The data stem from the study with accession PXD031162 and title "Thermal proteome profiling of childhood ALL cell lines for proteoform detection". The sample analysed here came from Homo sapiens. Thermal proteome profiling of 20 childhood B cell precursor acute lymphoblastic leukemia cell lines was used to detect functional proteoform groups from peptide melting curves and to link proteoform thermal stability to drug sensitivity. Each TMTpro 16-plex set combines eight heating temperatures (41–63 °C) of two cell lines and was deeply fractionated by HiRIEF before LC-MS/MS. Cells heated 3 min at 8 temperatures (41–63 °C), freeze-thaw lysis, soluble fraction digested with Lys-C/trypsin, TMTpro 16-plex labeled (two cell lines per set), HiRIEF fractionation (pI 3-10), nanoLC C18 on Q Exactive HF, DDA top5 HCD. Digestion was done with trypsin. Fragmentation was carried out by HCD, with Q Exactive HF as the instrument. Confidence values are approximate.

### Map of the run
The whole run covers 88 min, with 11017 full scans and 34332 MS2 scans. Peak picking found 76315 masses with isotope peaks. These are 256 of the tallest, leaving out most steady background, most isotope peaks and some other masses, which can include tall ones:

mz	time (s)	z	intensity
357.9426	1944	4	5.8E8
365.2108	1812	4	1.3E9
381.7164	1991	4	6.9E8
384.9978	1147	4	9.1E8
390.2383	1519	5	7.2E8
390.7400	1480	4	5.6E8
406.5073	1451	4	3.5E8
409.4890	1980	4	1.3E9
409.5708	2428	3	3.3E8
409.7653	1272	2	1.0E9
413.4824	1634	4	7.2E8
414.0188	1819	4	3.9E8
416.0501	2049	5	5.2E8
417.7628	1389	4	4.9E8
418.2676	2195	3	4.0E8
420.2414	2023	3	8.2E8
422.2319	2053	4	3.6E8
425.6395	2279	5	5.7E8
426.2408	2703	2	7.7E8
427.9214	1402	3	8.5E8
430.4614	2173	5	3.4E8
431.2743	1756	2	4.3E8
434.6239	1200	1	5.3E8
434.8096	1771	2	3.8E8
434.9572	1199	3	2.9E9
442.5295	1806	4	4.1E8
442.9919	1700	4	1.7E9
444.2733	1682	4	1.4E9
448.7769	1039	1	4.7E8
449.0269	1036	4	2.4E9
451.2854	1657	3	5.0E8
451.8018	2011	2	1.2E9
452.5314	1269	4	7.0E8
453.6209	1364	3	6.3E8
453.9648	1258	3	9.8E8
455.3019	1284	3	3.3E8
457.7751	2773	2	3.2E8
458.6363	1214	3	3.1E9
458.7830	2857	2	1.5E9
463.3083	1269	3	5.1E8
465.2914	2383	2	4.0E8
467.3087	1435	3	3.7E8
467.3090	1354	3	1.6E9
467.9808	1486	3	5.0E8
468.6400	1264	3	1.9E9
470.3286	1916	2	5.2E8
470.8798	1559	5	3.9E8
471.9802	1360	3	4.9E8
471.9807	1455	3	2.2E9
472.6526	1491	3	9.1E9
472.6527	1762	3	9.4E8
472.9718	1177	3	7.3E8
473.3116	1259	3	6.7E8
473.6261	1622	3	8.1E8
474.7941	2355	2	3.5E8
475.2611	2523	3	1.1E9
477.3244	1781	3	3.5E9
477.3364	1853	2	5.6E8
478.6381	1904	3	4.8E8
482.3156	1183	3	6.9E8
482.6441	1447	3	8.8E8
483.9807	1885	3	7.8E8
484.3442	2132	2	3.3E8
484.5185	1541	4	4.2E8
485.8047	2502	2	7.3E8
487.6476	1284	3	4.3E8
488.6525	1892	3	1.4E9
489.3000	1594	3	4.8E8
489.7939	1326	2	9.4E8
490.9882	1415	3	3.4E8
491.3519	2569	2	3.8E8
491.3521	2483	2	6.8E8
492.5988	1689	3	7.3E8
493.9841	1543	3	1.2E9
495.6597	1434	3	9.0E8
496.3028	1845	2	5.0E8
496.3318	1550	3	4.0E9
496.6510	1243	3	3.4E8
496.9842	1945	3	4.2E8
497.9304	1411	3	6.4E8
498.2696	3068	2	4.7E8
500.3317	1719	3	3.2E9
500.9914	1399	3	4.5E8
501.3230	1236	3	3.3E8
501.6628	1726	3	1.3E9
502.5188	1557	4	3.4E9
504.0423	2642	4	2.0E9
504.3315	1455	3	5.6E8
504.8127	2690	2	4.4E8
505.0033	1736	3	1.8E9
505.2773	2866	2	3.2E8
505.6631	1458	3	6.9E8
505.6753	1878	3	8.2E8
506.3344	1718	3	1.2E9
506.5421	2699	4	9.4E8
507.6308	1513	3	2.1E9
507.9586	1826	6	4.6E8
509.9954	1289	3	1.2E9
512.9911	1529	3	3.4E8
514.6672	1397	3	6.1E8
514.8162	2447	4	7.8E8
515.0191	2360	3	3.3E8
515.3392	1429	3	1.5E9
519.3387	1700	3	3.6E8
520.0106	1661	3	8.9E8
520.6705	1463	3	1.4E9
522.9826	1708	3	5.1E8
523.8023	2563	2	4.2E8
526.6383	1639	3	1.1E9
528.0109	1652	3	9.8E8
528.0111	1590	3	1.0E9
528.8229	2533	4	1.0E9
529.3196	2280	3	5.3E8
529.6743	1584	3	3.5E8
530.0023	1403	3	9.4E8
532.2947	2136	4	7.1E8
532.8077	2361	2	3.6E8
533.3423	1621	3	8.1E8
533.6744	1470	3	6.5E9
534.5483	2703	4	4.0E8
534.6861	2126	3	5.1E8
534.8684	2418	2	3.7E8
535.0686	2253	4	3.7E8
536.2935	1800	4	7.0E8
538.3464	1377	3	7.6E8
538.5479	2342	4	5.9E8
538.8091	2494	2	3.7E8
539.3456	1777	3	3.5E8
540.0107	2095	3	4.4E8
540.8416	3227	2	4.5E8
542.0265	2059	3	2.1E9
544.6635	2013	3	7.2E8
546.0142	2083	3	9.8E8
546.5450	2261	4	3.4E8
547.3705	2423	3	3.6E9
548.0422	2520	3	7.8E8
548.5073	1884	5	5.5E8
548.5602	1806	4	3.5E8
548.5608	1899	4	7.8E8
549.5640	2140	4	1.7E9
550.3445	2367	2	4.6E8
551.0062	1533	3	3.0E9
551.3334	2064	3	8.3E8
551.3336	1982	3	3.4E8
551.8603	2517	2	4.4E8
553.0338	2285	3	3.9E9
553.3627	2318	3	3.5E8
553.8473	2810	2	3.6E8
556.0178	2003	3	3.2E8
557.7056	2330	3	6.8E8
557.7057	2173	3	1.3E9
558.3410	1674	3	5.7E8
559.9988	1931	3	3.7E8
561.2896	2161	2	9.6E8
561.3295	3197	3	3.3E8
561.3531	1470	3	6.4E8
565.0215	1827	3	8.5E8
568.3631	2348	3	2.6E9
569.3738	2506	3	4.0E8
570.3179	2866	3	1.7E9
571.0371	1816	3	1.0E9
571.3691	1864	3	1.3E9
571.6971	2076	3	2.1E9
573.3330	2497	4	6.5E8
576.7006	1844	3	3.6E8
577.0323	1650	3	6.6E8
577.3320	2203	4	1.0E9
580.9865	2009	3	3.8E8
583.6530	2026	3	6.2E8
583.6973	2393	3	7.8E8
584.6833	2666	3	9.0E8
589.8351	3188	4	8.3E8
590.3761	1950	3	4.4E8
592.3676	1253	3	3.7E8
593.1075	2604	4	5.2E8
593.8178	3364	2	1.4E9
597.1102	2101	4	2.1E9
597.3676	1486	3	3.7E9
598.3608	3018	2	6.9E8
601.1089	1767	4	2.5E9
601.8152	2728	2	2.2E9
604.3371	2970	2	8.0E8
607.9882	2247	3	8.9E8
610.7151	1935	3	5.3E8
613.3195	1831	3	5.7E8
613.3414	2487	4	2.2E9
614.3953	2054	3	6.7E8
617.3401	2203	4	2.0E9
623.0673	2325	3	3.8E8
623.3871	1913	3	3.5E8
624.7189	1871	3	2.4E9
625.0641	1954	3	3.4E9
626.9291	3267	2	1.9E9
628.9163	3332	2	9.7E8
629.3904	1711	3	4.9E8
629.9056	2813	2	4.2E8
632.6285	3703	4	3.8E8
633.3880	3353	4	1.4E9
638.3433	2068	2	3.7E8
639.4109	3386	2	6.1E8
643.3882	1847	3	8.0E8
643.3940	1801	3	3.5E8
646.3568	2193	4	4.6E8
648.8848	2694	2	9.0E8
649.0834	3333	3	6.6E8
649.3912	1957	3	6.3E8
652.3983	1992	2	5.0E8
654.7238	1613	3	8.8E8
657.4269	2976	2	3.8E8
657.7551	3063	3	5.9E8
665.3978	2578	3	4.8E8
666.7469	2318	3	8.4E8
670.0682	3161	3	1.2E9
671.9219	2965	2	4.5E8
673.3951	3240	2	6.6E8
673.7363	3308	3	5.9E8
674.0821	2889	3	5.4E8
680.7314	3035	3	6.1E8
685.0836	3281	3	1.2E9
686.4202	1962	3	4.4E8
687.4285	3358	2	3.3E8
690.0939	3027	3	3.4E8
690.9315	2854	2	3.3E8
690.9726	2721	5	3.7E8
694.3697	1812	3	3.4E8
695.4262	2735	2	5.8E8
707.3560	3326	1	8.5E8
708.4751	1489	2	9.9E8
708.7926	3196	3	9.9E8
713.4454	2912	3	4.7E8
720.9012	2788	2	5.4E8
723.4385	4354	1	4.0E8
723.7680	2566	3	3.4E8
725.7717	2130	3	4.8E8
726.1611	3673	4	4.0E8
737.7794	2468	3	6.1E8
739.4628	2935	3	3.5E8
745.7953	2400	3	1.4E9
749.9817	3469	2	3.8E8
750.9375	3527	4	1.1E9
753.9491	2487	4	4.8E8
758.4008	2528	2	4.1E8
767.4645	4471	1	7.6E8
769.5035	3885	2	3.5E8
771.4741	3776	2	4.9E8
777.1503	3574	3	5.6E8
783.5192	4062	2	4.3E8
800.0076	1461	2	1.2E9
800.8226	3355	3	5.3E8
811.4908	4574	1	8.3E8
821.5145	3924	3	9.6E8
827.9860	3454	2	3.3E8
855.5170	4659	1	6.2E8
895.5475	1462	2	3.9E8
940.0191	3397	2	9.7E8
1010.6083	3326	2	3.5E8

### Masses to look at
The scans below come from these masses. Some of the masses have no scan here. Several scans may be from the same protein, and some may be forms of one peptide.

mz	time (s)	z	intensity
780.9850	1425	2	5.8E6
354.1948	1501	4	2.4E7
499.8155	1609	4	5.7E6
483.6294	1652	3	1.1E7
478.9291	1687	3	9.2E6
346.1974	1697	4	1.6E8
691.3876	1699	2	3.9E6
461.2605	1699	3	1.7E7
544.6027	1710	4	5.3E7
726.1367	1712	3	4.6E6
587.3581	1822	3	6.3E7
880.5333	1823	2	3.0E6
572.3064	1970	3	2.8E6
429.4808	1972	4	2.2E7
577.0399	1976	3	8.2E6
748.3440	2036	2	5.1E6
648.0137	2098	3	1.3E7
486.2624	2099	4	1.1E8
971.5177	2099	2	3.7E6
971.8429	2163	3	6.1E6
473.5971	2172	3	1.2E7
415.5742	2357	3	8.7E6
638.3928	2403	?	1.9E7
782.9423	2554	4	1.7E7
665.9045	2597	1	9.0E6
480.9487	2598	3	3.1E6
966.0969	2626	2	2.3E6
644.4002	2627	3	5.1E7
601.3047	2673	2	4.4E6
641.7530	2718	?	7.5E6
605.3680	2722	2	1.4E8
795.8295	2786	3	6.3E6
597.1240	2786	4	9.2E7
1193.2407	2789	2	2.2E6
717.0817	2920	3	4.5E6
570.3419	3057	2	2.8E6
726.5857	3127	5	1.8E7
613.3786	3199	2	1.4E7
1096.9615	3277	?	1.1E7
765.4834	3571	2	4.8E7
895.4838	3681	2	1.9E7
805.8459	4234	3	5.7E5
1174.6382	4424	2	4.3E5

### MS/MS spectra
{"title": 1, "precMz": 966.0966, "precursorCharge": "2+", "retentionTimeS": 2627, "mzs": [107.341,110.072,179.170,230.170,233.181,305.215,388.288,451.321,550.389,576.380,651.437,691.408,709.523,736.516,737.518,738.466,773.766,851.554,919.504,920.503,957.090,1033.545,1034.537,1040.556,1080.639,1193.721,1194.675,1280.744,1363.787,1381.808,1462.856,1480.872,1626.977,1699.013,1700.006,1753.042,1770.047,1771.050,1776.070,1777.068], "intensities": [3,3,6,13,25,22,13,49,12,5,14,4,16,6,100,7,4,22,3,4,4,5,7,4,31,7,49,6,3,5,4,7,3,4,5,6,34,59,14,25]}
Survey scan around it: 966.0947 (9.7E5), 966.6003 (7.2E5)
Best candidate: [+304.2071]-K[+304.2071]PMDLSTVK[+304.2071] (confidence 99%)
Assigned peaks: whole tag = 305.215; y1 = 451.321; y2 = 550.389; y3 = 651.437; b7++ = 691.408; a1 = 709.523; b1 = 737.518; y4 = 738.466; y5 = 851.554; p-H2O++ = 957.090; b4 = 1080.639; b5 = 1193.721; y8 = 1194.675; b6 = 1280.744; b7-H2O = 1363.787; b7 = 1381.808; b8-H2O = 1462.856; b8 = 1480.872

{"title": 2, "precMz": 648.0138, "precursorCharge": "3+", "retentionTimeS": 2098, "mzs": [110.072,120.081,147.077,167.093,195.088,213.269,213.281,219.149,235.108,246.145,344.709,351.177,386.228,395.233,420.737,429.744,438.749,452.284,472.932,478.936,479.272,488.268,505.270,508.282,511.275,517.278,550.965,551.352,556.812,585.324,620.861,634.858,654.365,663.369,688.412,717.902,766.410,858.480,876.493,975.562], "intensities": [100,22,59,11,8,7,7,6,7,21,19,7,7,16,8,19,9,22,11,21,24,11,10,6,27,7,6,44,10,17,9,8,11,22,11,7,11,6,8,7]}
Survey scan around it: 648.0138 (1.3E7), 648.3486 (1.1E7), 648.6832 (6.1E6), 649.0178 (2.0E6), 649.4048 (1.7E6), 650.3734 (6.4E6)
Best candidate: [+304.2071]-FVHTSVHGVGHSFVQ (confidence 99%)
Assigned peaks: H immonium = 110.072; F immonium = 120.081; y1 = 147.077; HG-CO internal = 167.093; HG internal = 195.088; SF internal = 235.108; y2 = 246.145; b3++ = 344.709; HGVG internal = 351.177; b4-H2O++ = 386.228; b4++ = 395.233; b5-H2O++ = 429.744; b5++ = 438.749; b1 = 452.284; b2 = 551.352; b7++ = 556.812; b8++ = 585.324; b9++ = 634.858; b10-H2O++ = 654.365; b10++ = 663.369; b3 = 688.412; b12-H2O++ = 766.410; b5-H2O = 858.480; b5 = 876.493; b6 = 975.562

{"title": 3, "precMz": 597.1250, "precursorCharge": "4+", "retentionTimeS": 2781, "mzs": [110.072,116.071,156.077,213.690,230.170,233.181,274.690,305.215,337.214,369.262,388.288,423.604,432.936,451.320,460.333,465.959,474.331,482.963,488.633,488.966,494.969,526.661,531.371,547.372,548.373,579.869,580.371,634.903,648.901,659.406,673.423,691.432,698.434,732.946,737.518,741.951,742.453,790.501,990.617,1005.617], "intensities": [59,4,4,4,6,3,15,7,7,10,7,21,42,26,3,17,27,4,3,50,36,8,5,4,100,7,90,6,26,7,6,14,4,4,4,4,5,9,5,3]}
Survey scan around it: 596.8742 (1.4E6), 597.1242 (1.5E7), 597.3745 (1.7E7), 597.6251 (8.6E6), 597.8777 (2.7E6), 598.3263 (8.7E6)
Best candidate: [+304.2071]-K[+304.2071]PLPDHVSIVE[+14.0157]PK[+304.2071] (confidence 90%)
Assigned peaks: H immonium = 110.072; y2++ = 274.690; whole tag = 305.215; y3-H2O++ = 337.214; b1++ = 369.262; b6+++ = 432.936; y1 = 451.320; b7+++ = 465.959; b3++ = 474.331; b8+++ = 494.969; y2 = 548.373; b5++ = 580.371; b6++ = 648.901; y3-H2O = 673.423; y3 = 691.432; b7++ = 698.434; b8-H2O++ = 732.946; b1 = 737.518; b8++ = 741.951; b8++ isotope = 742.453; y4 = 790.501; y6 = 990.617

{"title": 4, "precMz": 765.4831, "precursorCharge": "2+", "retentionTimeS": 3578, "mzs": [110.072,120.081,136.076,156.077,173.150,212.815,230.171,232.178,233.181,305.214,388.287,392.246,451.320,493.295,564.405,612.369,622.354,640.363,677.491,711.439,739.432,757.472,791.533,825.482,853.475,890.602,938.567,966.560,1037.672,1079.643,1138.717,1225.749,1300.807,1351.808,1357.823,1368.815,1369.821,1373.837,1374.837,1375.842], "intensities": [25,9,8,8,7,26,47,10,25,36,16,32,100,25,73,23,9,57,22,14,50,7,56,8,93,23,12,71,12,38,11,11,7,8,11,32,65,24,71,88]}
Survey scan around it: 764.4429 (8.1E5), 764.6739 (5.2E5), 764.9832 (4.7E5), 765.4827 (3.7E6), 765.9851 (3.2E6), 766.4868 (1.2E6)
Best candidate: [+304.2071]-STFVNILK[+304.2071] (confidence 99%)
Assigned peaks: F immonium = 120.081; whole tag = 305.214; b1 = 392.246; y1 = 451.320; b2 = 493.295; y2 = 564.405; a3 = 612.369; b3-H2O = 622.354; b3 = 640.363; y3 = 677.491; a4 = 711.439; b4 = 739.432; y4 = 791.533; a5 = 825.482; b5 = 853.475; y5 = 890.602; a6 = 938.567; b6 = 966.560; y6 = 1037.672; b7 = 1079.643; y7 = 1138.717

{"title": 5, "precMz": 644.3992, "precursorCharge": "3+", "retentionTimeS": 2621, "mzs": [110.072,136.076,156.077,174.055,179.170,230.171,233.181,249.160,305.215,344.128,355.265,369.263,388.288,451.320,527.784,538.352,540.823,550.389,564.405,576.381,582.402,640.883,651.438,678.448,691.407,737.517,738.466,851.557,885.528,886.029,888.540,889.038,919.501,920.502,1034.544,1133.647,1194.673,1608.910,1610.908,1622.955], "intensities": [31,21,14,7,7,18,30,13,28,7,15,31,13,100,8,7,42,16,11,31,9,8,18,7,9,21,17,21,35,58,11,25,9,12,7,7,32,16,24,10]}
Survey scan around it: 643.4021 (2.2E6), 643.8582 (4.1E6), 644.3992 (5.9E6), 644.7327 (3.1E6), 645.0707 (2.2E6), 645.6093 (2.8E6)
The same neutral mass as scan 1, at another charge and at about the same time. Recurring here: that scan's b1, b7++, y1, y2, y3, y4, y5 and y8.
Best candidate: [+304.2071]-K[+304.2071]PMDLSTVK[+304.2071] (confidence 99%)
Assigned peaks: whole tag = 305.215; PMD internal = 344.128; b1++ = 369.263; y1 = 451.320; b4++ = 540.823; y2 = 550.389; b6++ = 640.883; y3 = 651.438; b7++ = 691.407; b1 = 737.517; y4 = 738.466; y5 = 851.557; y8 = 1194.673

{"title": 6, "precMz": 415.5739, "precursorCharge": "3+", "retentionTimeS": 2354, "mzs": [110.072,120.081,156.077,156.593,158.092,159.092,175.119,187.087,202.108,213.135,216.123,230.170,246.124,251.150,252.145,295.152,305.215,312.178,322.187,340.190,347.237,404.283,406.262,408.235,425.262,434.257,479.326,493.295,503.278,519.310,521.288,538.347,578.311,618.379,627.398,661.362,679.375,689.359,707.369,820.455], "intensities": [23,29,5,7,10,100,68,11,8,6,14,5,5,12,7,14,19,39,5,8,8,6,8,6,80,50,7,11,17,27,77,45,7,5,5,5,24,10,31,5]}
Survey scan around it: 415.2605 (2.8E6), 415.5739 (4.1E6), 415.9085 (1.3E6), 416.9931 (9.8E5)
Best candidate: [+304.2071]-ESWLLHR (confidence 99%)
Assigned peaks: H immonium = 110.072; y2++ = 156.593; y1-NH3 = 158.092; W immonium = 159.092; y1 = 175.119; y3++ = 213.135; LH internal = 251.150; y2-NH3 = 295.152; whole tag = 305.215; y2 = 312.178; a1 = 406.262; y3-NH3 = 408.235; y3 = 425.262; b1 = 434.257; a2 = 493.295; b2-H2O = 503.278; b2 = 521.288; y4 = 538.347; a3 = 679.375; b3-H2O = 689.359; b3 = 707.369; b4 = 820.455

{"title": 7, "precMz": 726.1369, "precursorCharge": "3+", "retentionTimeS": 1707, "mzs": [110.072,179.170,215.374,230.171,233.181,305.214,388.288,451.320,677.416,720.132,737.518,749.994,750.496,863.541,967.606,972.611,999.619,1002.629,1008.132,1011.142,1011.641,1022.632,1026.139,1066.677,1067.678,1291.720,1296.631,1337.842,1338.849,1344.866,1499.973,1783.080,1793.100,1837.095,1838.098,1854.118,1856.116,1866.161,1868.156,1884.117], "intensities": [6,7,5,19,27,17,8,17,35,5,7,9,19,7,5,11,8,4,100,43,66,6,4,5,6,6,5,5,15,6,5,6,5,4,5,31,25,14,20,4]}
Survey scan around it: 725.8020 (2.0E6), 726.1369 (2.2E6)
Best candidate: [+304.2071]-K[+304.2071]TEVK[+304.2071]PEK[+304.2071] as its M+1 isotope (confidence 90%)
Assigned peaks: whole tag = 305.214; y1 = 451.320; y3 = 677.416; p-NH3+++ = 720.132; b1 = 737.518; b5++ = 749.994; b5++ isotope = 750.496; b3 = 967.606; b4 = 1066.677; b4 isotope = 1067.678; y6 = 1337.842; y6 isotope = 1338.849

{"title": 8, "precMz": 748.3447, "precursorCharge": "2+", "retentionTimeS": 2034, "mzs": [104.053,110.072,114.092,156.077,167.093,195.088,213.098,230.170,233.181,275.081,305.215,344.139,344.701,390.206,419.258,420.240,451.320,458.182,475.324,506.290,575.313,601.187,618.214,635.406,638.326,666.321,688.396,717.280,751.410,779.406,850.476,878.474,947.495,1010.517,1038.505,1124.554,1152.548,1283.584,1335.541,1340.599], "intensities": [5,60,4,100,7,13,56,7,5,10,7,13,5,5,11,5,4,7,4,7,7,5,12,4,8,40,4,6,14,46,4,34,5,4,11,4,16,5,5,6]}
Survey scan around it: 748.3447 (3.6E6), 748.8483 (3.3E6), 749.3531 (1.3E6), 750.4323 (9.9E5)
Best candidate: [+304.2071]-NSC[+57.0215]IVC[+57.0215]NMGH (confidence 99%)
Assigned peaks: M immonium = 104.053; H immonium = 110.072; y1 = 156.077; y2-H2O = 195.088; y2 = 213.098; C[+57.0215]N internal = 275.081; whole tag = 305.215; y3 = 344.139; b1 = 419.258; y4 = 458.182; b2 = 506.290; y5-NH3 = 601.187; y5 = 618.214; a3 = 638.326; b3 = 666.321; y6 = 717.280; a4 = 751.410; b4 = 779.406; a5 = 850.476; b5 = 878.474; b6 = 1038.505; a7 = 1124.554; b7 = 1152.548; b8 = 1283.584; b9 = 1340.599

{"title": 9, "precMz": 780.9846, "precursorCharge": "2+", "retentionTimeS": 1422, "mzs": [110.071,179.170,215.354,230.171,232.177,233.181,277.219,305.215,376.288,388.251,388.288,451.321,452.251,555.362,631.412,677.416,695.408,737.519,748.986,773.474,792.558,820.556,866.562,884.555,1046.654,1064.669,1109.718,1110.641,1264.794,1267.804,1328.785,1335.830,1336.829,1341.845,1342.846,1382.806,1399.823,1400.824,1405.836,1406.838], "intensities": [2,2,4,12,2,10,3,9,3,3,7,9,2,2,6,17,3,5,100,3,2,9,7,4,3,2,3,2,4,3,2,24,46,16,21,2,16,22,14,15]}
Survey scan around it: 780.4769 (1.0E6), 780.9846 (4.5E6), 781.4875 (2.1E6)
Best candidate: none found

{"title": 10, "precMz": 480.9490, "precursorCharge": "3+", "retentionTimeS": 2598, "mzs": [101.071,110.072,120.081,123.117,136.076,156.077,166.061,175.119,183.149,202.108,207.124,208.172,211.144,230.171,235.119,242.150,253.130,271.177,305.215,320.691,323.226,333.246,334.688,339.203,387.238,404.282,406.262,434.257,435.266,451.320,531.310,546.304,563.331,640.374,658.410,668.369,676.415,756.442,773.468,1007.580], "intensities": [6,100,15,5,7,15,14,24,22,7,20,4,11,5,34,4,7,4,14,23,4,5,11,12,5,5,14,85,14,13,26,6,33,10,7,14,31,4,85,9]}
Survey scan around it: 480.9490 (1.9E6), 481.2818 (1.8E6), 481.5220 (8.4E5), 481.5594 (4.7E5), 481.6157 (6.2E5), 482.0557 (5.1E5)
Best candidate: [+304.2071]-EPHPLQFLR (confidence 99%)
Assigned peaks: Q immonium = 101.071; H immonium = 110.072; F immonium = 120.081; y1 = 175.119; PL-CO internal = 183.149; PH-CO internal = 207.124; PL internal = 211.144; PH internal = 235.119; LQ internal = 242.150; y2-NH3 = 271.177; whole tag = 305.215; b3++ = 334.688; PLQ internal = 339.203; y6++ = 387.238; a1 = 406.262; b1 = 434.257; b2 = 531.310; y4-NH3 = 546.304; y4 = 563.331; a3 = 640.374; b3 = 668.369; y5 = 676.415; y6-NH3 = 756.442; y6 = 773.468; y8 = 1007.580

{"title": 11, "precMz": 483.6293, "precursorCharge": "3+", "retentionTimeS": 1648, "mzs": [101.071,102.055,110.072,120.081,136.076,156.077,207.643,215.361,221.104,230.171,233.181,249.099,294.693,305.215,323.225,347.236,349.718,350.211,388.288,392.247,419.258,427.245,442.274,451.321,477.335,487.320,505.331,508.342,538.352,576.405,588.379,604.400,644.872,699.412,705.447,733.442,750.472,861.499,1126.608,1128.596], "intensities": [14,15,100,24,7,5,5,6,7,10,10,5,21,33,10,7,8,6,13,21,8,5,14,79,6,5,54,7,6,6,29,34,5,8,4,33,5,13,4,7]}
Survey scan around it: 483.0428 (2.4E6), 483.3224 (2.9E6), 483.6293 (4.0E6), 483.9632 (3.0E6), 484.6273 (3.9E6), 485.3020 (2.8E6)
Best candidate: [+304.2071]-SLVEQHK[+304.2071] (confidence 98%)
Assigned peaks: Q immonium = 101.071; E immonium = 102.055; H immonium = 110.072; y2++ = 294.693; whole tag = 305.215; y3-NH3++ = 350.211; b1 = 392.247; y1 = 451.321; a2 = 477.335; b2-H2O = 487.320; b2 = 505.331; a3 = 576.405; y2 = 588.379; b3 = 604.400; y3-NH3 = 699.412; a4 = 705.447; b4 = 733.442; b5 = 861.499

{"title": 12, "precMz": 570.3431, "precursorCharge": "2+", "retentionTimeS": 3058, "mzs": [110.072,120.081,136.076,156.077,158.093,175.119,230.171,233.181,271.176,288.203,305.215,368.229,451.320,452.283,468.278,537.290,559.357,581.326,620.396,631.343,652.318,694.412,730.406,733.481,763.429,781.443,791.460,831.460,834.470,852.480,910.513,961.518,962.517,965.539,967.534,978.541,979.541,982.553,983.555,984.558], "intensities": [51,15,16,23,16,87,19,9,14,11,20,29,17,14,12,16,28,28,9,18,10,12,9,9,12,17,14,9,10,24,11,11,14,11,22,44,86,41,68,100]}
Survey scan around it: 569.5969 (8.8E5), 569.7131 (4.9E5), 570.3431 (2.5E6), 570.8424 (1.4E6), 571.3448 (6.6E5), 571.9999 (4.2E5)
Best candidate: [+304.2071]-FEISAIR (confidence 99%)
Assigned peaks: F immonium = 120.081; y1-NH3 = 158.093; y1 = 175.119; y2-NH3 = 271.176; y2 = 288.203; whole tag = 305.215; b1 = 452.283; y5 = 559.357; b2 = 581.326; b3 = 694.412; b4-H2O = 763.429; b4 = 781.443; b5-H2O = 834.470; b5 = 852.480

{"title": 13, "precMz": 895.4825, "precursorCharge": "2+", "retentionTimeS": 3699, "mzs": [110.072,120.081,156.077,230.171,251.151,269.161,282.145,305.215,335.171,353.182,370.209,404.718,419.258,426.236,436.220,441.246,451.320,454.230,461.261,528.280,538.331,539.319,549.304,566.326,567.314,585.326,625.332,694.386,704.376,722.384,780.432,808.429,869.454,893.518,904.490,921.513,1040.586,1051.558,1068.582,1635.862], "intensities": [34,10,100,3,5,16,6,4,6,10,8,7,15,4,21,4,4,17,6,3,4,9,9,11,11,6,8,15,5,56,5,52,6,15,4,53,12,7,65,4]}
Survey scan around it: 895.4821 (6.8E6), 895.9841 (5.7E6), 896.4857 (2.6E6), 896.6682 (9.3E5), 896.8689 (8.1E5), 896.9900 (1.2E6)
Best candidate: [+304.2071]-NFQNIFPPSATLH (confidence 99%)
Assigned peaks: H immonium = 110.072; F immonium = 120.081; y1 = 156.077; y2-H2O = 251.151; y2 = 269.161; PPS internal = 282.145; whole tag = 305.215; PPSA internal = 353.182; y3 = 370.209; b1 = 419.258; y4 = 441.246; PPSAT internal = 454.230; y5 = 528.280; a2 = 538.331; b2-NH3 = 549.304; b2 = 566.326; PPSATL internal = 567.314; y6 = 625.332; b3 = 694.386; y7-H2O = 704.376; y7 = 722.384; a4 = 780.432; b4 = 808.429; y8 = 869.454; a5 = 893.518; b5-NH3 = 904.490; b5 = 921.513; a6 = 1040.586; b6-NH3 = 1051.558; b6 = 1068.582

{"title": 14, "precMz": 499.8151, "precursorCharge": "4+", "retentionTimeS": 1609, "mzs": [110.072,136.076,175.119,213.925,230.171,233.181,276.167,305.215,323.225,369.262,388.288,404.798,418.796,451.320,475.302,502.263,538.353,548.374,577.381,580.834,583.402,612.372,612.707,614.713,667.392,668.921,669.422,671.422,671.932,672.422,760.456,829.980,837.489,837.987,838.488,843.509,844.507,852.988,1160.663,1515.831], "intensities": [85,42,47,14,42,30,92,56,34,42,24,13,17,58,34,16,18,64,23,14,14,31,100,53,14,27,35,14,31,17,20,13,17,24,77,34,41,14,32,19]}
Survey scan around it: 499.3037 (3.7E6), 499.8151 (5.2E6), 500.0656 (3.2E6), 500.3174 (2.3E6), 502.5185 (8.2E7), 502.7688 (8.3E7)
Best candidate: [+304.2071]-K[+304.2071]VPEK[+304.2071]PETR (confidence 99%)
Assigned peaks: y1 = 175.119; y2 = 276.167; whole tag = 305.215; b1++ = 369.262; b2++ = 418.796; y4 = 502.263; y7++ = 580.834; y7 = 1160.663

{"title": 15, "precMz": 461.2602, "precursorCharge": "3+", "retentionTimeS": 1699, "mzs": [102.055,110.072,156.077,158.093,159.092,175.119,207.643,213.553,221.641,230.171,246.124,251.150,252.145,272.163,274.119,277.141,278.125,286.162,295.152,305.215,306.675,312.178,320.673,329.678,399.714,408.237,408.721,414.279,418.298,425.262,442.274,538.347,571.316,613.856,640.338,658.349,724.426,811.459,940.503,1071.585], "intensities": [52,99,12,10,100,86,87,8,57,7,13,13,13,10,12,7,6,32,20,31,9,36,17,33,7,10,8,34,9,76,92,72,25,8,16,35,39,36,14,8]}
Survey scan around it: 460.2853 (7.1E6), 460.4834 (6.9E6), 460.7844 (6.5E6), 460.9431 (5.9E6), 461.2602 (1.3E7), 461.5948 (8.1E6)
Compared with scan 6, the neutral mass is about 137.06 Da heavier. Shared peaks include scan 6's y1, y2, y3 and y4. Moved by the same mass: that scan's b1 to 571.316 (b2 here), b2 to 658.349 (b3 here).
Best candidate: [+304.2071]-HESWLLHR (confidence 99%)
Assigned peaks: E immonium = 102.055; H immonium = 110.072; y1-NH3 = 158.093; W immonium = 159.092; y1 = 175.119; b1++ = 221.641; SW-CO internal = 246.124; LH internal = 251.150; SW internal = 274.119; b2++ = 286.162; y2-NH3 = 295.152; whole tag = 305.215; y2 = 312.178; b3-H2O++ = 320.673; b3++ = 329.678; y3-NH3 = 408.237; a1 = 414.279; y3 = 425.262; b1 = 442.274; y4 = 538.347; b2 = 571.316; b3-H2O = 640.338; b3 = 658.349; y5 = 724.426; y6 = 811.459; y7 = 940.503

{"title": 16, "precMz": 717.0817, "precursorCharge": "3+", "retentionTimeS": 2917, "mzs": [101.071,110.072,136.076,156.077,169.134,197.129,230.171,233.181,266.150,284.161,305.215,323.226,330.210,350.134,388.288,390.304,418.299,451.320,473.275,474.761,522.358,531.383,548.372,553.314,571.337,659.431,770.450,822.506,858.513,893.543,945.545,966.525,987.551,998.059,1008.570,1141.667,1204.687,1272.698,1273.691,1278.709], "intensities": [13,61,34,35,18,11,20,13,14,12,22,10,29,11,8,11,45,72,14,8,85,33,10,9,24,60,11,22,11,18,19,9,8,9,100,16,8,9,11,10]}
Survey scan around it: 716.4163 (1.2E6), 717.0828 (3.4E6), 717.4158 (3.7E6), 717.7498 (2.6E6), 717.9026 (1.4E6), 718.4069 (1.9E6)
Best candidate: [+304.2071]-LLQYADPVSAQHAK[+304.2071] (confidence 99%)
Assigned peaks: Q immonium = 101.071; H immonium = 110.072; Y immonium = 136.076; PV-CO internal = 169.134; PV internal = 197.129; PVS-H2O internal = 266.150; PVS internal = 284.161; whole tag = 305.215; y3++ = 330.210; YAD internal = 350.134; a1 = 390.304; b1 = 418.299; y1 = 451.320; y6++ = 473.275; y2 = 522.358; b2 = 531.383; y8++ = 571.337; y4-NH3 = 770.450; b4 = 822.506; y5 = 858.513; b5 = 893.543; y6 = 945.545; b6 = 1008.570; y8 = 1141.667; b8 = 1204.687

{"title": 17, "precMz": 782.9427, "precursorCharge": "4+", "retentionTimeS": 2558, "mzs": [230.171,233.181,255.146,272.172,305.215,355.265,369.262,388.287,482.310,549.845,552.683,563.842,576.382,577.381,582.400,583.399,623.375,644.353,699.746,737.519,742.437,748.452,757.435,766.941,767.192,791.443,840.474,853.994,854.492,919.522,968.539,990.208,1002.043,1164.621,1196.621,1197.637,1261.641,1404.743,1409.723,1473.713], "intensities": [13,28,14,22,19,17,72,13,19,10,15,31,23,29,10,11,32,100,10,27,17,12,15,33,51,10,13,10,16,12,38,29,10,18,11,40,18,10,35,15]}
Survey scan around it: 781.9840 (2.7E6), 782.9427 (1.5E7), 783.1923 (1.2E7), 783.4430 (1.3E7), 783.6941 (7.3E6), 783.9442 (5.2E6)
Best candidate: [+304.2071]-K[+304.2071]PEYPK[+304.2071]PDTQQM[+15.9949]IPFQPR (confidence 99%)
Assigned peaks: y2-NH3 = 255.146; y2 = 272.172; whole tag = 305.215; b1++ = 369.262; b3++ = 482.310; b6+++ = 552.683; b4++ = 563.842; b8+++ = 623.375; y5 = 644.353; b10+++ = 699.746; b1 = 737.519; b11+++ = 742.437; y6 = 757.435; p-CH4SO++++ = 766.941; p-CH4SO++++ isotope = 767.192; b12+++ = 791.443; y7-CH4SO = 840.474; PEYPK[+304.2071] internal = 919.522; y8-CH4SO = 968.539; y14++ = 1002.043; y17-CH4SO++ = 1164.621; y17++ = 1196.621; y10-CH4SO = 1197.637; y10 = 1261.641; y12-CH4SO = 1409.723; y12 = 1473.713

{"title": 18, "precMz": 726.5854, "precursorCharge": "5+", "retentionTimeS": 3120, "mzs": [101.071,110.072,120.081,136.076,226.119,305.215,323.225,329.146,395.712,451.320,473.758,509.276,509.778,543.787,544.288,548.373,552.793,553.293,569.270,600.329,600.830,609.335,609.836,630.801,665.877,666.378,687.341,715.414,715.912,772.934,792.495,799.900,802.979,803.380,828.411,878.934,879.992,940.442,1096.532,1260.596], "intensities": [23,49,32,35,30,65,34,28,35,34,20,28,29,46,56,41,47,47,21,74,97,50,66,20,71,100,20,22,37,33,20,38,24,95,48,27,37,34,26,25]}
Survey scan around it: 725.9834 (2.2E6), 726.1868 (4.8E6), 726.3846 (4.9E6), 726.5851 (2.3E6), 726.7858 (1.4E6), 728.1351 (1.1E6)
Best candidate: [+304.2071]-YQGHVGASLIVGGVDLTGPQLYGVHPHGSYSR as its M+3 isotope (confidence 75%); or [+304.2071]-YQGHVGASLIVGGVDLTGPQ[+0.9840]LYGVHPHGSYSR as its M+2 isotope (confidence 10%)
Assigned peaks under the best match: Q immonium = 101.071; H immonium = 110.072; Y immonium = 136.076; PQ internal = 226.119; whole tag = 305.215; GGVD internal = 329.146; b4++ = 395.712; b6++ = 473.758; b7++ = 509.276; b7++ isotope = 509.778; b8-H2O++ = 543.787; b8-H2O++ isotope = 544.288; b8++ = 552.793; b8++ isotope = 553.293; y5 = 569.270; b9-H2O++ = 600.329; b9-H2O++ isotope = 600.830; b9++ = 609.335; b9++ isotope = 609.836; b10++ = 665.877; b10++ isotope = 666.378; b11++ = 715.414; b11++ isotope = 715.912; y7 = 803.380; y8 = 940.442; y10 = 1096.532

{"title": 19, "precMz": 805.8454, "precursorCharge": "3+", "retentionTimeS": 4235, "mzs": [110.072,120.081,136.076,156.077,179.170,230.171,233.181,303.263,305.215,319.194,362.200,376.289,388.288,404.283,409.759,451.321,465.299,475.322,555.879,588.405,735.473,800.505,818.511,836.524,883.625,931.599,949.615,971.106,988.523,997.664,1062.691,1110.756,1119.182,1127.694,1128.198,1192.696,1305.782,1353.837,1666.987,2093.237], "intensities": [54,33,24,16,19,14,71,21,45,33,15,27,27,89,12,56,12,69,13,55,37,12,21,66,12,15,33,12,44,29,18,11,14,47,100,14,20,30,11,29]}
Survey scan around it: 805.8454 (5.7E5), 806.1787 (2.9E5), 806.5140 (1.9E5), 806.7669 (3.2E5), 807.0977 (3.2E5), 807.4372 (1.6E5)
Best candidate: [+304.2071]-VAIFTLINEINK[+304.2071]K[+304.2071] (confidence 99%)
Assigned peaks: F immonium = 120.081; whole tag = 305.215; a1 = 376.289; b1 = 404.283; y1 = 451.321; b2 = 475.322; y4++ = 555.879; b3 = 588.405; b4 = 735.473; b5-H2O = 818.511; b5 = 836.524; y2 = 883.625; b6-H2O = 931.599; b6 = 949.615; y11++ = 971.106; y3 = 997.664; b7 = 1062.691; y4 = 1110.756; b9 = 1305.782; y6 = 1353.837

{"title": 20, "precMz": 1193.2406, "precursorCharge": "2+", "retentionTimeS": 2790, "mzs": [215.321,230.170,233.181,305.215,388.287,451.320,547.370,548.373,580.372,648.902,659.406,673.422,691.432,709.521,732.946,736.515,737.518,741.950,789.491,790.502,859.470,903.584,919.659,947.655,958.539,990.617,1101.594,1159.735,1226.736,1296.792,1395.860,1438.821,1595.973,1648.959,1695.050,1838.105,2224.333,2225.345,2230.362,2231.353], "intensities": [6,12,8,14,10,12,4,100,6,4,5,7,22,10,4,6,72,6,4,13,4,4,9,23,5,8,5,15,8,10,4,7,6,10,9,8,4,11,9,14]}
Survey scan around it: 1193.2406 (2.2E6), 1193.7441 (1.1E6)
Same neutral mass as scan 3, in a different charge state and at about the same time. Recurring here: scan 3's b1, b6++, b8++, y1, y2, y3, y4 and y6.
Best candidate: [+304.2071]-K[+304.2071]PLPDHVSIVE[+14.0157]PK[+304.2071] (confidence 90%)
Assigned peaks: whole tag = 305.215; y1 = 451.320; y2 = 548.373; b6++ = 648.902; y3-H2O = 673.422; y3 = 691.432; a1 = 709.521; b8-H2O++ = 732.946; b1 = 737.518; b8++ = 741.950; b9-H2O++ = 789.491; y4 = 790.502; y5 = 903.584; a3 = 919.659; b3 = 947.655; y6 = 990.617; b5 = 1159.735; y8 = 1226.736; b6 = 1296.792; b7 = 1395.860; y10 = 1438.821; b9 = 1595.973; y12 = 1648.959; b10 = 1695.050; b11 = 1838.105

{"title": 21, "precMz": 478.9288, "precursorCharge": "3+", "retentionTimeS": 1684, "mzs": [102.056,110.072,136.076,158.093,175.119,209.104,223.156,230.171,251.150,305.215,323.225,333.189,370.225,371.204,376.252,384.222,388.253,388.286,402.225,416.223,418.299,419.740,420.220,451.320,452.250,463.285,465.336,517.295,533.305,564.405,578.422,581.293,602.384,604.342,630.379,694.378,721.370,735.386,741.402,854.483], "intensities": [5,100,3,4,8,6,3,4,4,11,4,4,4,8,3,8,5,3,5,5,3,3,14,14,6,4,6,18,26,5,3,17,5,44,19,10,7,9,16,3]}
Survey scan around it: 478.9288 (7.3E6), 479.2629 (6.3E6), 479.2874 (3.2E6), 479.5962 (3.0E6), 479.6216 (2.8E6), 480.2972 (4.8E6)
Best candidate: [+304.2071]-M[+15.9949]ELHALSTGR (confidence 99%)
Assigned peaks: E immonium = 102.056; H immonium = 110.072; y1-NH3 = 158.093; y1 = 175.119; HA internal = 209.104; LH-CO internal = 223.156; LH internal = 251.150; whole tag = 305.215; y3 = 333.189; y7++ = 371.204; b4++ = 416.223; y4 = 420.220; b1 = 452.250; b2-CH4SO = 517.295; y5 = 533.305; b2 = 581.293; y6 = 604.342; b3-CH4SO = 630.379; b3 = 694.378; y7 = 741.402; y8 = 854.483

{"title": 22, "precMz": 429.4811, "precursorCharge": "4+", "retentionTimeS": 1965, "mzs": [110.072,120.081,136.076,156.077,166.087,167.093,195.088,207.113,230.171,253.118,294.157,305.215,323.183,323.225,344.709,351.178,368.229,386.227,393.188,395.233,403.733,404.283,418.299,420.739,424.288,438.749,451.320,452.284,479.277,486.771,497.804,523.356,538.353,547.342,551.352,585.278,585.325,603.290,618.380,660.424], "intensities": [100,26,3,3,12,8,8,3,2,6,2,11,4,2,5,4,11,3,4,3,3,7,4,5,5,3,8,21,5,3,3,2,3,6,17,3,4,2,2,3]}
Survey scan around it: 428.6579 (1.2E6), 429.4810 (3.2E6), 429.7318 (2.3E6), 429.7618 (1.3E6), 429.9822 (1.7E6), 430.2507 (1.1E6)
Compared with scan 2, this peptide measures about 227.12 Da lighter. Recurring here: scan 2's b1, b2, b3++, b4++, b5++ and b8++.
Best candidate: [+304.2071]-FVHTSVHGVGHSF (confidence 99%)
Assigned peaks: H immonium = 110.072; F immonium = 120.081; y1 = 166.087; HG-CO internal = 167.093; HG internal = 195.088; y2 = 253.118; VHG internal = 294.157; whole tag = 305.215; b3++ = 344.709; HGVG internal = 351.178; b4-H2O++ = 386.227; b4++ = 395.233; a1 = 424.288; b5++ = 438.749; b1 = 452.284; b6-H2O++ = 479.277; a2 = 523.356; b2 = 551.352; y6-H2O = 585.278; b8++ = 585.325; y6 = 603.290

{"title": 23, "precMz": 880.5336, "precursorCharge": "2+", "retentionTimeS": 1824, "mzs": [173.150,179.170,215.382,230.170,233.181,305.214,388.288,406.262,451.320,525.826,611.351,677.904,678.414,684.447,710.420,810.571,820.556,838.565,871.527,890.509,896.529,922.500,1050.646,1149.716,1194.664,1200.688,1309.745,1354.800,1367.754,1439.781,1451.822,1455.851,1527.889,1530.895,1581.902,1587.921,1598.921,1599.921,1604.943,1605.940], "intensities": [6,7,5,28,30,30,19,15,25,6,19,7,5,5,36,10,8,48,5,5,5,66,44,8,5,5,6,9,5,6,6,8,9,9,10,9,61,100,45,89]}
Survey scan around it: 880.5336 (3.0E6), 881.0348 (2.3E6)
Best candidate: [+304.2071]-TK[+304.2071]PDVC[+57.0215]K[+304.2071] (confidence 99%)
Assigned peaks: whole tag = 305.214; b1 = 406.262; y1 = 451.320; b4++ = 525.826; y2 = 611.351; y6++ = 677.904; y3 = 710.420; a2 = 810.571; b2-H2O = 820.556; b2 = 838.565; p-H2O++ = 871.527; y5 = 922.500; b4 = 1050.646; b5 = 1149.716; b6 = 1309.745; y6 = 1354.800

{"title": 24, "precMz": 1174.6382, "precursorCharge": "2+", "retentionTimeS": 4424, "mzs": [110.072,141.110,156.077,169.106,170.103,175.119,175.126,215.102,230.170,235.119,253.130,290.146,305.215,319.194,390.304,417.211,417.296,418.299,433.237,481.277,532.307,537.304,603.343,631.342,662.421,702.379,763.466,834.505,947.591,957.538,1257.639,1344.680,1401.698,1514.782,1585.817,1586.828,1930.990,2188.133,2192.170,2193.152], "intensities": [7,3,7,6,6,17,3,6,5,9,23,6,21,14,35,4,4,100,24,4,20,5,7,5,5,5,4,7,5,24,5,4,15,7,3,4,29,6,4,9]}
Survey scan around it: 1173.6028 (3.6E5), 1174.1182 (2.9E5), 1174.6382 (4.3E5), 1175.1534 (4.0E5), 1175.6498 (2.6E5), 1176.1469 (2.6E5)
Best candidate: [+304.2071]-LPFTALGSGQDAALAVLEDR (confidence 90%)
Assigned peaks: y1 = 175.119; y2 = 290.146; whole tag = 305.215; a1 = 390.304; PFTA internal = 417.211; b1 = 418.299; y5 = 631.342; b3 = 662.421; y6 = 702.379; b4 = 763.466; b5 = 834.505; b6 = 947.591; y9 = 957.538; y12 = 1257.639; y13 = 1344.680; y14 = 1401.698; y15 = 1514.782; y16 = 1585.817; y16 isotope = 1586.828; y19 = 1930.990

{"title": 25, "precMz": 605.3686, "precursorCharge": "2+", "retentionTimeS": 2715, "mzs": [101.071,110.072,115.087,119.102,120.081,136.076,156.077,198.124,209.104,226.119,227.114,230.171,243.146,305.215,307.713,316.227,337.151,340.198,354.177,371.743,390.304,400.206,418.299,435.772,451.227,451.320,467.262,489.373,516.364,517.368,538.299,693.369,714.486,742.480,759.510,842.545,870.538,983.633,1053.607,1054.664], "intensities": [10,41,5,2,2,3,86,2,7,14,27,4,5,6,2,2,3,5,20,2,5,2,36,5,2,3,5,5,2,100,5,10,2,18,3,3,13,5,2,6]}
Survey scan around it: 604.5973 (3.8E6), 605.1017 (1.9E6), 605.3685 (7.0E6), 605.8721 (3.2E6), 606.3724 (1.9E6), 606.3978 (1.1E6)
Best candidate: [+304.2071]-LVPQQLAH (confidence 99%)
Assigned peaks: Q immonium = 101.071; H immonium = 110.072; y1 = 156.077; y2-H2O = 209.104; y4-NH3++ = 226.119; y2 = 227.114; whole tag = 305.215; y3 = 340.198; PQQ internal = 354.177; a1 = 390.304; b1 = 418.299; y4-NH3 = 451.227; PQQL internal = 467.262; a2 = 489.373; b2 = 517.368; PQQLA internal = 538.299; y6 = 693.369; a4 = 714.486; b4 = 742.480; a5 = 842.545; b5 = 870.538; b7 = 1054.664

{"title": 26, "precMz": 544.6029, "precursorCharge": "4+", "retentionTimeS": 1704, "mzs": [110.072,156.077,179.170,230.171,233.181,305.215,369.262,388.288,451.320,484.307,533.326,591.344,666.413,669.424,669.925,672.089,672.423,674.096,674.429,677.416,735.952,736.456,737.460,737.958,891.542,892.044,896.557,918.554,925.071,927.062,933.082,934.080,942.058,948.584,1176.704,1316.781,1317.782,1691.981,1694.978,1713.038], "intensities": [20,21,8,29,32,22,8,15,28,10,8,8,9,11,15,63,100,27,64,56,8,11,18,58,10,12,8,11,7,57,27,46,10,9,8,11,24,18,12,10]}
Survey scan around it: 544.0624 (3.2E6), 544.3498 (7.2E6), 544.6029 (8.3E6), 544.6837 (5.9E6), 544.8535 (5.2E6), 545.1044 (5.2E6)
Best candidate: [+304.2071]-K[+304.2071]TEVK[+304.2071]PEK[+304.2071] (confidence 90%)
Assigned peaks: whole tag = 305.215; b1++ = 369.262; y1 = 451.320; b3++ = 484.307; y6++ = 669.424; y6++ isotope = 669.925; y3 = 677.416

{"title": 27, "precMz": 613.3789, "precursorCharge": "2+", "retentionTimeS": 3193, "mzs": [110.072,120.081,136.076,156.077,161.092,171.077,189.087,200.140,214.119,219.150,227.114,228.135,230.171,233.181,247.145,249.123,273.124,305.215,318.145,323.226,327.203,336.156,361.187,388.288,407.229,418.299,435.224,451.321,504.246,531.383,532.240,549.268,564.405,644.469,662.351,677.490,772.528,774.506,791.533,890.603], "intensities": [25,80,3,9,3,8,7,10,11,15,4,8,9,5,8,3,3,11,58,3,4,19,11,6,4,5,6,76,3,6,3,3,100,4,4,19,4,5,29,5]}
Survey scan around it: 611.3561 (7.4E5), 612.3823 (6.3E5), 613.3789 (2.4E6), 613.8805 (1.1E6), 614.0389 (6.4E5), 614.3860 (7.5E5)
Compared with scan 4, the neutral mass is about 304.21 Da lighter. Shared peaks include that scan's y1, y2, y3, y4 and y5. Moved by the same mass: scan 4's b2 to 189.087, b3 to 336.156, b4 to 435.224, b5 to 549.268, b6 to 662.351.
Best candidate: STFVNILK[+304.2071] (confidence 99%)
Assigned peaks: F immonium = 120.081; a2 = 161.092; b2-H2O = 171.077; b2 = 189.087; NI-CO internal = 200.140; VN internal = 214.119; FV-CO internal = 219.150; NI internal = 228.135; FV internal = 247.145; TF internal = 249.123; whole tag = 305.215; b3-H2O = 318.145; VNI internal = 327.203; b3 = 336.156; FVN internal = 361.187; a4 = 407.229; b4 = 435.224; y1 = 451.321; b5-NH3 = 532.240; b5 = 549.268; y2 = 564.405; b6 = 662.351; y3 = 677.490; y4-NH3 = 774.506; y4 = 791.533; y5 = 890.603

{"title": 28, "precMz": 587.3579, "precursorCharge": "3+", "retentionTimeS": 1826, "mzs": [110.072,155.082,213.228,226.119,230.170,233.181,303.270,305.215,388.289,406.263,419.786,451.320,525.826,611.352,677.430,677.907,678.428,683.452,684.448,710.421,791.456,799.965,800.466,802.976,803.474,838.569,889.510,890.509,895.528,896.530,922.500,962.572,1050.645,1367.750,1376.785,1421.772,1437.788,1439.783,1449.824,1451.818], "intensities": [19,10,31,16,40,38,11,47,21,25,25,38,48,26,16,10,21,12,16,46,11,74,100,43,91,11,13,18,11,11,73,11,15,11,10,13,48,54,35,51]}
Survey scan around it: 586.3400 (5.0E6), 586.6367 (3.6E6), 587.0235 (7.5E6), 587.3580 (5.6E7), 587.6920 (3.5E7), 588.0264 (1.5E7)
The same neutral mass as scan 23, in a different charge state and at about the same time. The peaks in common include that scan's b2, b4, b4++, y1, y2, y3, y5 and y6++.
Best candidate: [+304.2071]-TK[+304.2071]PDVC[+57.0215]K[+304.2071] (confidence 99%)
Assigned peaks: whole tag = 305.215; b1 = 406.263; b2++ = 419.786; y1 = 451.320; b4++ = 525.826; y2 = 611.352; y6++ = 677.907; y3 = 710.421; b2 = 838.569; y5 = 922.500; b4 = 1050.645

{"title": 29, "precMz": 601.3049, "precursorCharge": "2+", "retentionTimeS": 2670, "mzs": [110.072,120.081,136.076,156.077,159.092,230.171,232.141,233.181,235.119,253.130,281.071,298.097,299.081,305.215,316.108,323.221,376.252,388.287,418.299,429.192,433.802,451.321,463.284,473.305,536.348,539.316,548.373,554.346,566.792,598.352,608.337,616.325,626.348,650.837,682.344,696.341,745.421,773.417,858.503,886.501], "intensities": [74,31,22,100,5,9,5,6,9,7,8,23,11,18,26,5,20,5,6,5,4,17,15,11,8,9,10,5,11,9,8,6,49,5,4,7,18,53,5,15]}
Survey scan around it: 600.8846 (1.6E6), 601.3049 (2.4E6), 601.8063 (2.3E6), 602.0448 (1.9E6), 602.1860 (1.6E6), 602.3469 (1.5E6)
Best candidate: [+304.2071]-ASYFIC[+57.0215]H (confidence 99%)
Assigned peaks: H immonium = 110.072; F immonium = 120.081; Y immonium = 136.076; y1 = 156.077; y2-H2O = 298.097; whole tag = 305.215; y2 = 316.108; b1 = 376.252; y3 = 429.192; b2 = 463.284; a3 = 598.352; b3-H2O = 608.337; b3 = 626.348; a4 = 745.421; b4 = 773.417; a5 = 858.503; b5 = 886.501

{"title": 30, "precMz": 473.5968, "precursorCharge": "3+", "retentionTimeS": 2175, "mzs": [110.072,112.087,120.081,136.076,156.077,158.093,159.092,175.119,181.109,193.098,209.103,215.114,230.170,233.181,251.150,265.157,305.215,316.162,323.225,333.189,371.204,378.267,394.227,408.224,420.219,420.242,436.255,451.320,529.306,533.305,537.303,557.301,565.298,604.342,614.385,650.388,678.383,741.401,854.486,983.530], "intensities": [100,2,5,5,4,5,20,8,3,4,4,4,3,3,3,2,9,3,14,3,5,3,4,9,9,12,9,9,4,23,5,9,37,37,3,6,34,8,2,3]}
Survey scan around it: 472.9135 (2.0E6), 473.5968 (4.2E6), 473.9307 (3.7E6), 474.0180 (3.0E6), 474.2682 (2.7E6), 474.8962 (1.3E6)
Compared with scan 21, the neutral mass is about 16.00 Da lighter. Shared peaks include scan 21's y1, y3, y4, y5, y6, y7, y7++ and y8. Moved by the same mass, divided by the ion's charge: scan 21's b1 to 436.255, b2 to 565.298, b3 to 678.383, b4++ to 408.224.
Best candidate: [+304.2071]-MELHALSTGR (confidence 99%)
Assigned peaks: H immonium = 110.072; R-NH3 immonium = 112.087; y1-NH3 = 158.093; y1 = 175.119; HA-CO internal = 181.109; HA internal = 209.103; y2-NH3 = 215.114; LH internal = 251.150; whole tag = 305.215; y3-NH3 = 316.162; y3 = 333.189; y7++ = 371.204; b4++ = 408.224; y4 = 420.219; b1 = 436.255; y5 = 533.305; a2 = 537.303; b2 = 565.298; y6 = 604.342; a3 = 650.388; b3 = 678.383; y7 = 741.401; y8 = 854.486; y9 = 983.530

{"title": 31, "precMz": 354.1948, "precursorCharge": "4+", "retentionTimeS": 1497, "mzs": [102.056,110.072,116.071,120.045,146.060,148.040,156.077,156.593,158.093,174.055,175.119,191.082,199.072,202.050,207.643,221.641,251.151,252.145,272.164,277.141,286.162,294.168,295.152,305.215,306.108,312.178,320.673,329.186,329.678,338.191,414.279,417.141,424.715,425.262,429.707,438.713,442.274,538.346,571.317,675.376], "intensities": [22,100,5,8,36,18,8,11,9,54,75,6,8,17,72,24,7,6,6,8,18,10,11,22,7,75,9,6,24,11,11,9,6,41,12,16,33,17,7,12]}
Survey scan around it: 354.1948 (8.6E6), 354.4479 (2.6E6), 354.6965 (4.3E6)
Compared with scan 15, this peptide measures about 31.99 Da heavier. Recurring here: that scan's b1++, b2, b2++, b3++, y1, y2, y3 and y4.
Best candidate: [+304.2071]-HESW[+31.9898]LLHR (confidence 90%)
Assigned peaks: E immonium = 102.056; H immonium = 110.072; y2++ = 156.593; y1-NH3 = 158.093; y1 = 175.119; b1++ = 221.641; LH internal = 251.151; b2++ = 286.162; y2-H2O = 294.168; y2-NH3 = 295.152; whole tag = 305.215; SW[+31.9898] internal = 306.108; y2 = 312.178; b3-H2O++ = 320.673; b3++ = 329.678; a1 = 414.279; y3 = 425.262; b4-H2O++ = 429.707; b4++ = 438.713; b1 = 442.274; y4 = 538.346; b2 = 571.317

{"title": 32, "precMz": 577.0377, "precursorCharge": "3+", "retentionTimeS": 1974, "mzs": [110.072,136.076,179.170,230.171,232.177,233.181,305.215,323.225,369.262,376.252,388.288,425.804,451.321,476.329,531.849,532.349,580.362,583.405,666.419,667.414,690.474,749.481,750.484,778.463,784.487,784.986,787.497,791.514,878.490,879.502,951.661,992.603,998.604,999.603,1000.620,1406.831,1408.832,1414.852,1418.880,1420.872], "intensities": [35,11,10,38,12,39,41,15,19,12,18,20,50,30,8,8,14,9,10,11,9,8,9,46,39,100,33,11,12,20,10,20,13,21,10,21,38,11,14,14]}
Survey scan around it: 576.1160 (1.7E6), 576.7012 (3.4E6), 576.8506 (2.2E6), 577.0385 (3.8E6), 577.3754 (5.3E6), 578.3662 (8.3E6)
Best candidate: [+304.2071]-K[+304.2071]LTPTEK[+304.2071] (confidence 90%)
Assigned peaks: whole tag = 305.215; b1++ = 369.262; b2++ = 425.804; y1 = 451.321; b3++ = 476.329; y2 = 580.362; y4 = 778.463; y6 = 992.603

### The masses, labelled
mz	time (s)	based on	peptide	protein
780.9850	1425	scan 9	unlabelled	-
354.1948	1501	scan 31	[+304.2071]-HESW[+31.9898]LLHR	DCK
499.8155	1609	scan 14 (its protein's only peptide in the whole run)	[+304.2071]-K[+304.2071]VPEK[+304.2071]PETR	SART3 (rests on one peptide)
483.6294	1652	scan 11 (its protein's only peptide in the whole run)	[+304.2071]-SLVEQHK[+304.2071]	NUMA1 (rests on one peptide)
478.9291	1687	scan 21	[+304.2071]-M[+15.9949]ELHALSTGR	PSMB10
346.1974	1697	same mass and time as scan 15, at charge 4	[+304.2071]-HESWLLHR	DCK
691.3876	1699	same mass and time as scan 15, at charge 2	[+304.2071]-HESWLLHR	DCK
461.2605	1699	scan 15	[+304.2071]-HESWLLHR	DCK
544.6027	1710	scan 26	[+304.2071]-K[+304.2071]TEVK[+304.2071]PEK[+304.2071]	USP8
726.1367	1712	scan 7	[+304.2071]-K[+304.2071]TEVK[+304.2071]PEK[+304.2071] as its M+1 isotope	USP8
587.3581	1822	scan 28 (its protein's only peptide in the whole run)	[+304.2071]-TK[+304.2071]PDVC[+57.0215]K[+304.2071]	KDM3A (rests on one peptide)
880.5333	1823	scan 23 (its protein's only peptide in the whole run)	[+304.2071]-TK[+304.2071]PDVC[+57.0215]K[+304.2071]	KDM3A (rests on one peptide)
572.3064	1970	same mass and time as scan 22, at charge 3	[+304.2071]-FVHTSVHGVGHSF	PGM2
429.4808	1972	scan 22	[+304.2071]-FVHTSVHGVGHSF	PGM2
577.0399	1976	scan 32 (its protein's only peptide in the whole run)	[+304.2071]-K[+304.2071]LTPTEK[+304.2071]	PLEKHO1 (rests on one peptide)
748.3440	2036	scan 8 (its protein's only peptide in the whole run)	[+304.2071]-NSC[+57.0215]IVC[+57.0215]NMGH	AHCYL1 (or a close relative) (rests on one peptide)
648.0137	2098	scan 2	[+304.2071]-FVHTSVHGVGHSFVQ	PGM2
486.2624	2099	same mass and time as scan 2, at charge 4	[+304.2071]-FVHTSVHGVGHSFVQ	PGM2
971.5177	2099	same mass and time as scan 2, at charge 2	[+304.2071]-FVHTSVHGVGHSFVQ	PGM2
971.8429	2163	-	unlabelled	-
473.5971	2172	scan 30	[+304.2071]-MELHALSTGR	PSMB10
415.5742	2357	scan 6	[+304.2071]-ESWLLHR	DCK
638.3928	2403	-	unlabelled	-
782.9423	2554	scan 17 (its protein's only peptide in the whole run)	[+304.2071]-K[+304.2071]PEYPK[+304.2071]PDTQQM[+15.9949]IPFQPR	CSTF3 (rests on one peptide)
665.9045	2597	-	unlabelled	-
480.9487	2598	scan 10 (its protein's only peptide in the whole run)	[+304.2071]-EPHPLQFLR	ELP6 (rests on one peptide)
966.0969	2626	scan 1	[+304.2071]-K[+304.2071]PMDLSTVK[+304.2071]	TRIM33
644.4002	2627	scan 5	[+304.2071]-K[+304.2071]PMDLSTVK[+304.2071]	TRIM33
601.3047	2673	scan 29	[+304.2071]-ASYFIC[+57.0215]H	PGM2
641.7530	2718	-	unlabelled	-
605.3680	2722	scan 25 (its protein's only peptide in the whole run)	[+304.2071]-LVPQQLAH	COX5B (rests on one peptide)
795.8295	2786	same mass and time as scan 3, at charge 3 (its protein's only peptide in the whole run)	[+304.2071]-K[+304.2071]PLPDHVSIVE[+14.0157]PK[+304.2071]	RPS3 (rests on one peptide)
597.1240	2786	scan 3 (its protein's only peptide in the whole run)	[+304.2071]-K[+304.2071]PLPDHVSIVE[+14.0157]PK[+304.2071]	RPS3 (rests on one peptide)
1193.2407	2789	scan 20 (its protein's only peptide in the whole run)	[+304.2071]-K[+304.2071]PLPDHVSIVE[+14.0157]PK[+304.2071]	RPS3 (rests on one peptide)
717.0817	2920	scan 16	[+304.2071]-LLQYADPVSAQHAK[+304.2071]	PTBP1
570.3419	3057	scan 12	[+304.2071]-FEISAIR	PGM2
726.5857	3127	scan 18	[+304.2071]-YQGHVGASLIVGGVDLTGPQLYGVHPHGSYSR as its M+3 isotope (uncertain)	PSMB10
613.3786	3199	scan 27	STFVNILK[+304.2071]	DCK
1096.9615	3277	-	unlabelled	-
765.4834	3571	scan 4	[+304.2071]-STFVNILK[+304.2071]	DCK
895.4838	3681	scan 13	[+304.2071]-NFQNIFPPSATLH	PTBP1 (or a close relative)
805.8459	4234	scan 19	[+304.2071]-VAIFTLINEINK[+304.2071]K[+304.2071]	TRIM33
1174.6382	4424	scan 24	[+304.2071]-LPFTALGSGQDAALAVLEDR	PSMB10

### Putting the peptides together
- Scans 1, 5 and 19: 2 peptides of E3 ubiquitin-protein ligase TRIM33 (TRIM33, Q9UPN9). These scans cover residues 364-376 and 999-1007 of its 1127 residues.
- Scans 2, 12, 22 and 29: 4 peptides of Phosphopentomutase (PGM2, Q96G03). These scans cover residues 250-264, 479-485 and 513-519 of its 612 residues.
- Scans 4, 6, 15, 27 and 31: 3 peptides of Deoxycytidine kinase (DCK, P27707). These scans cover residues 35-42 and 212-219 of its 260 residues.
- Scans 13 and 16: 2 peptides of Polypyrimidine tract-binding protein 1 (PTBP1, P26599). These scans cover residues 225-238 and 471-483 of its 557 residues. 1 of the peptides could also come from a close relative.
- Scans 18, 21, 24 and 30: 3 peptides of Proteasome subunit beta type-10 (PSMB10, P40306). These scans cover residues 102-111 and 129-180 of its 273 residues.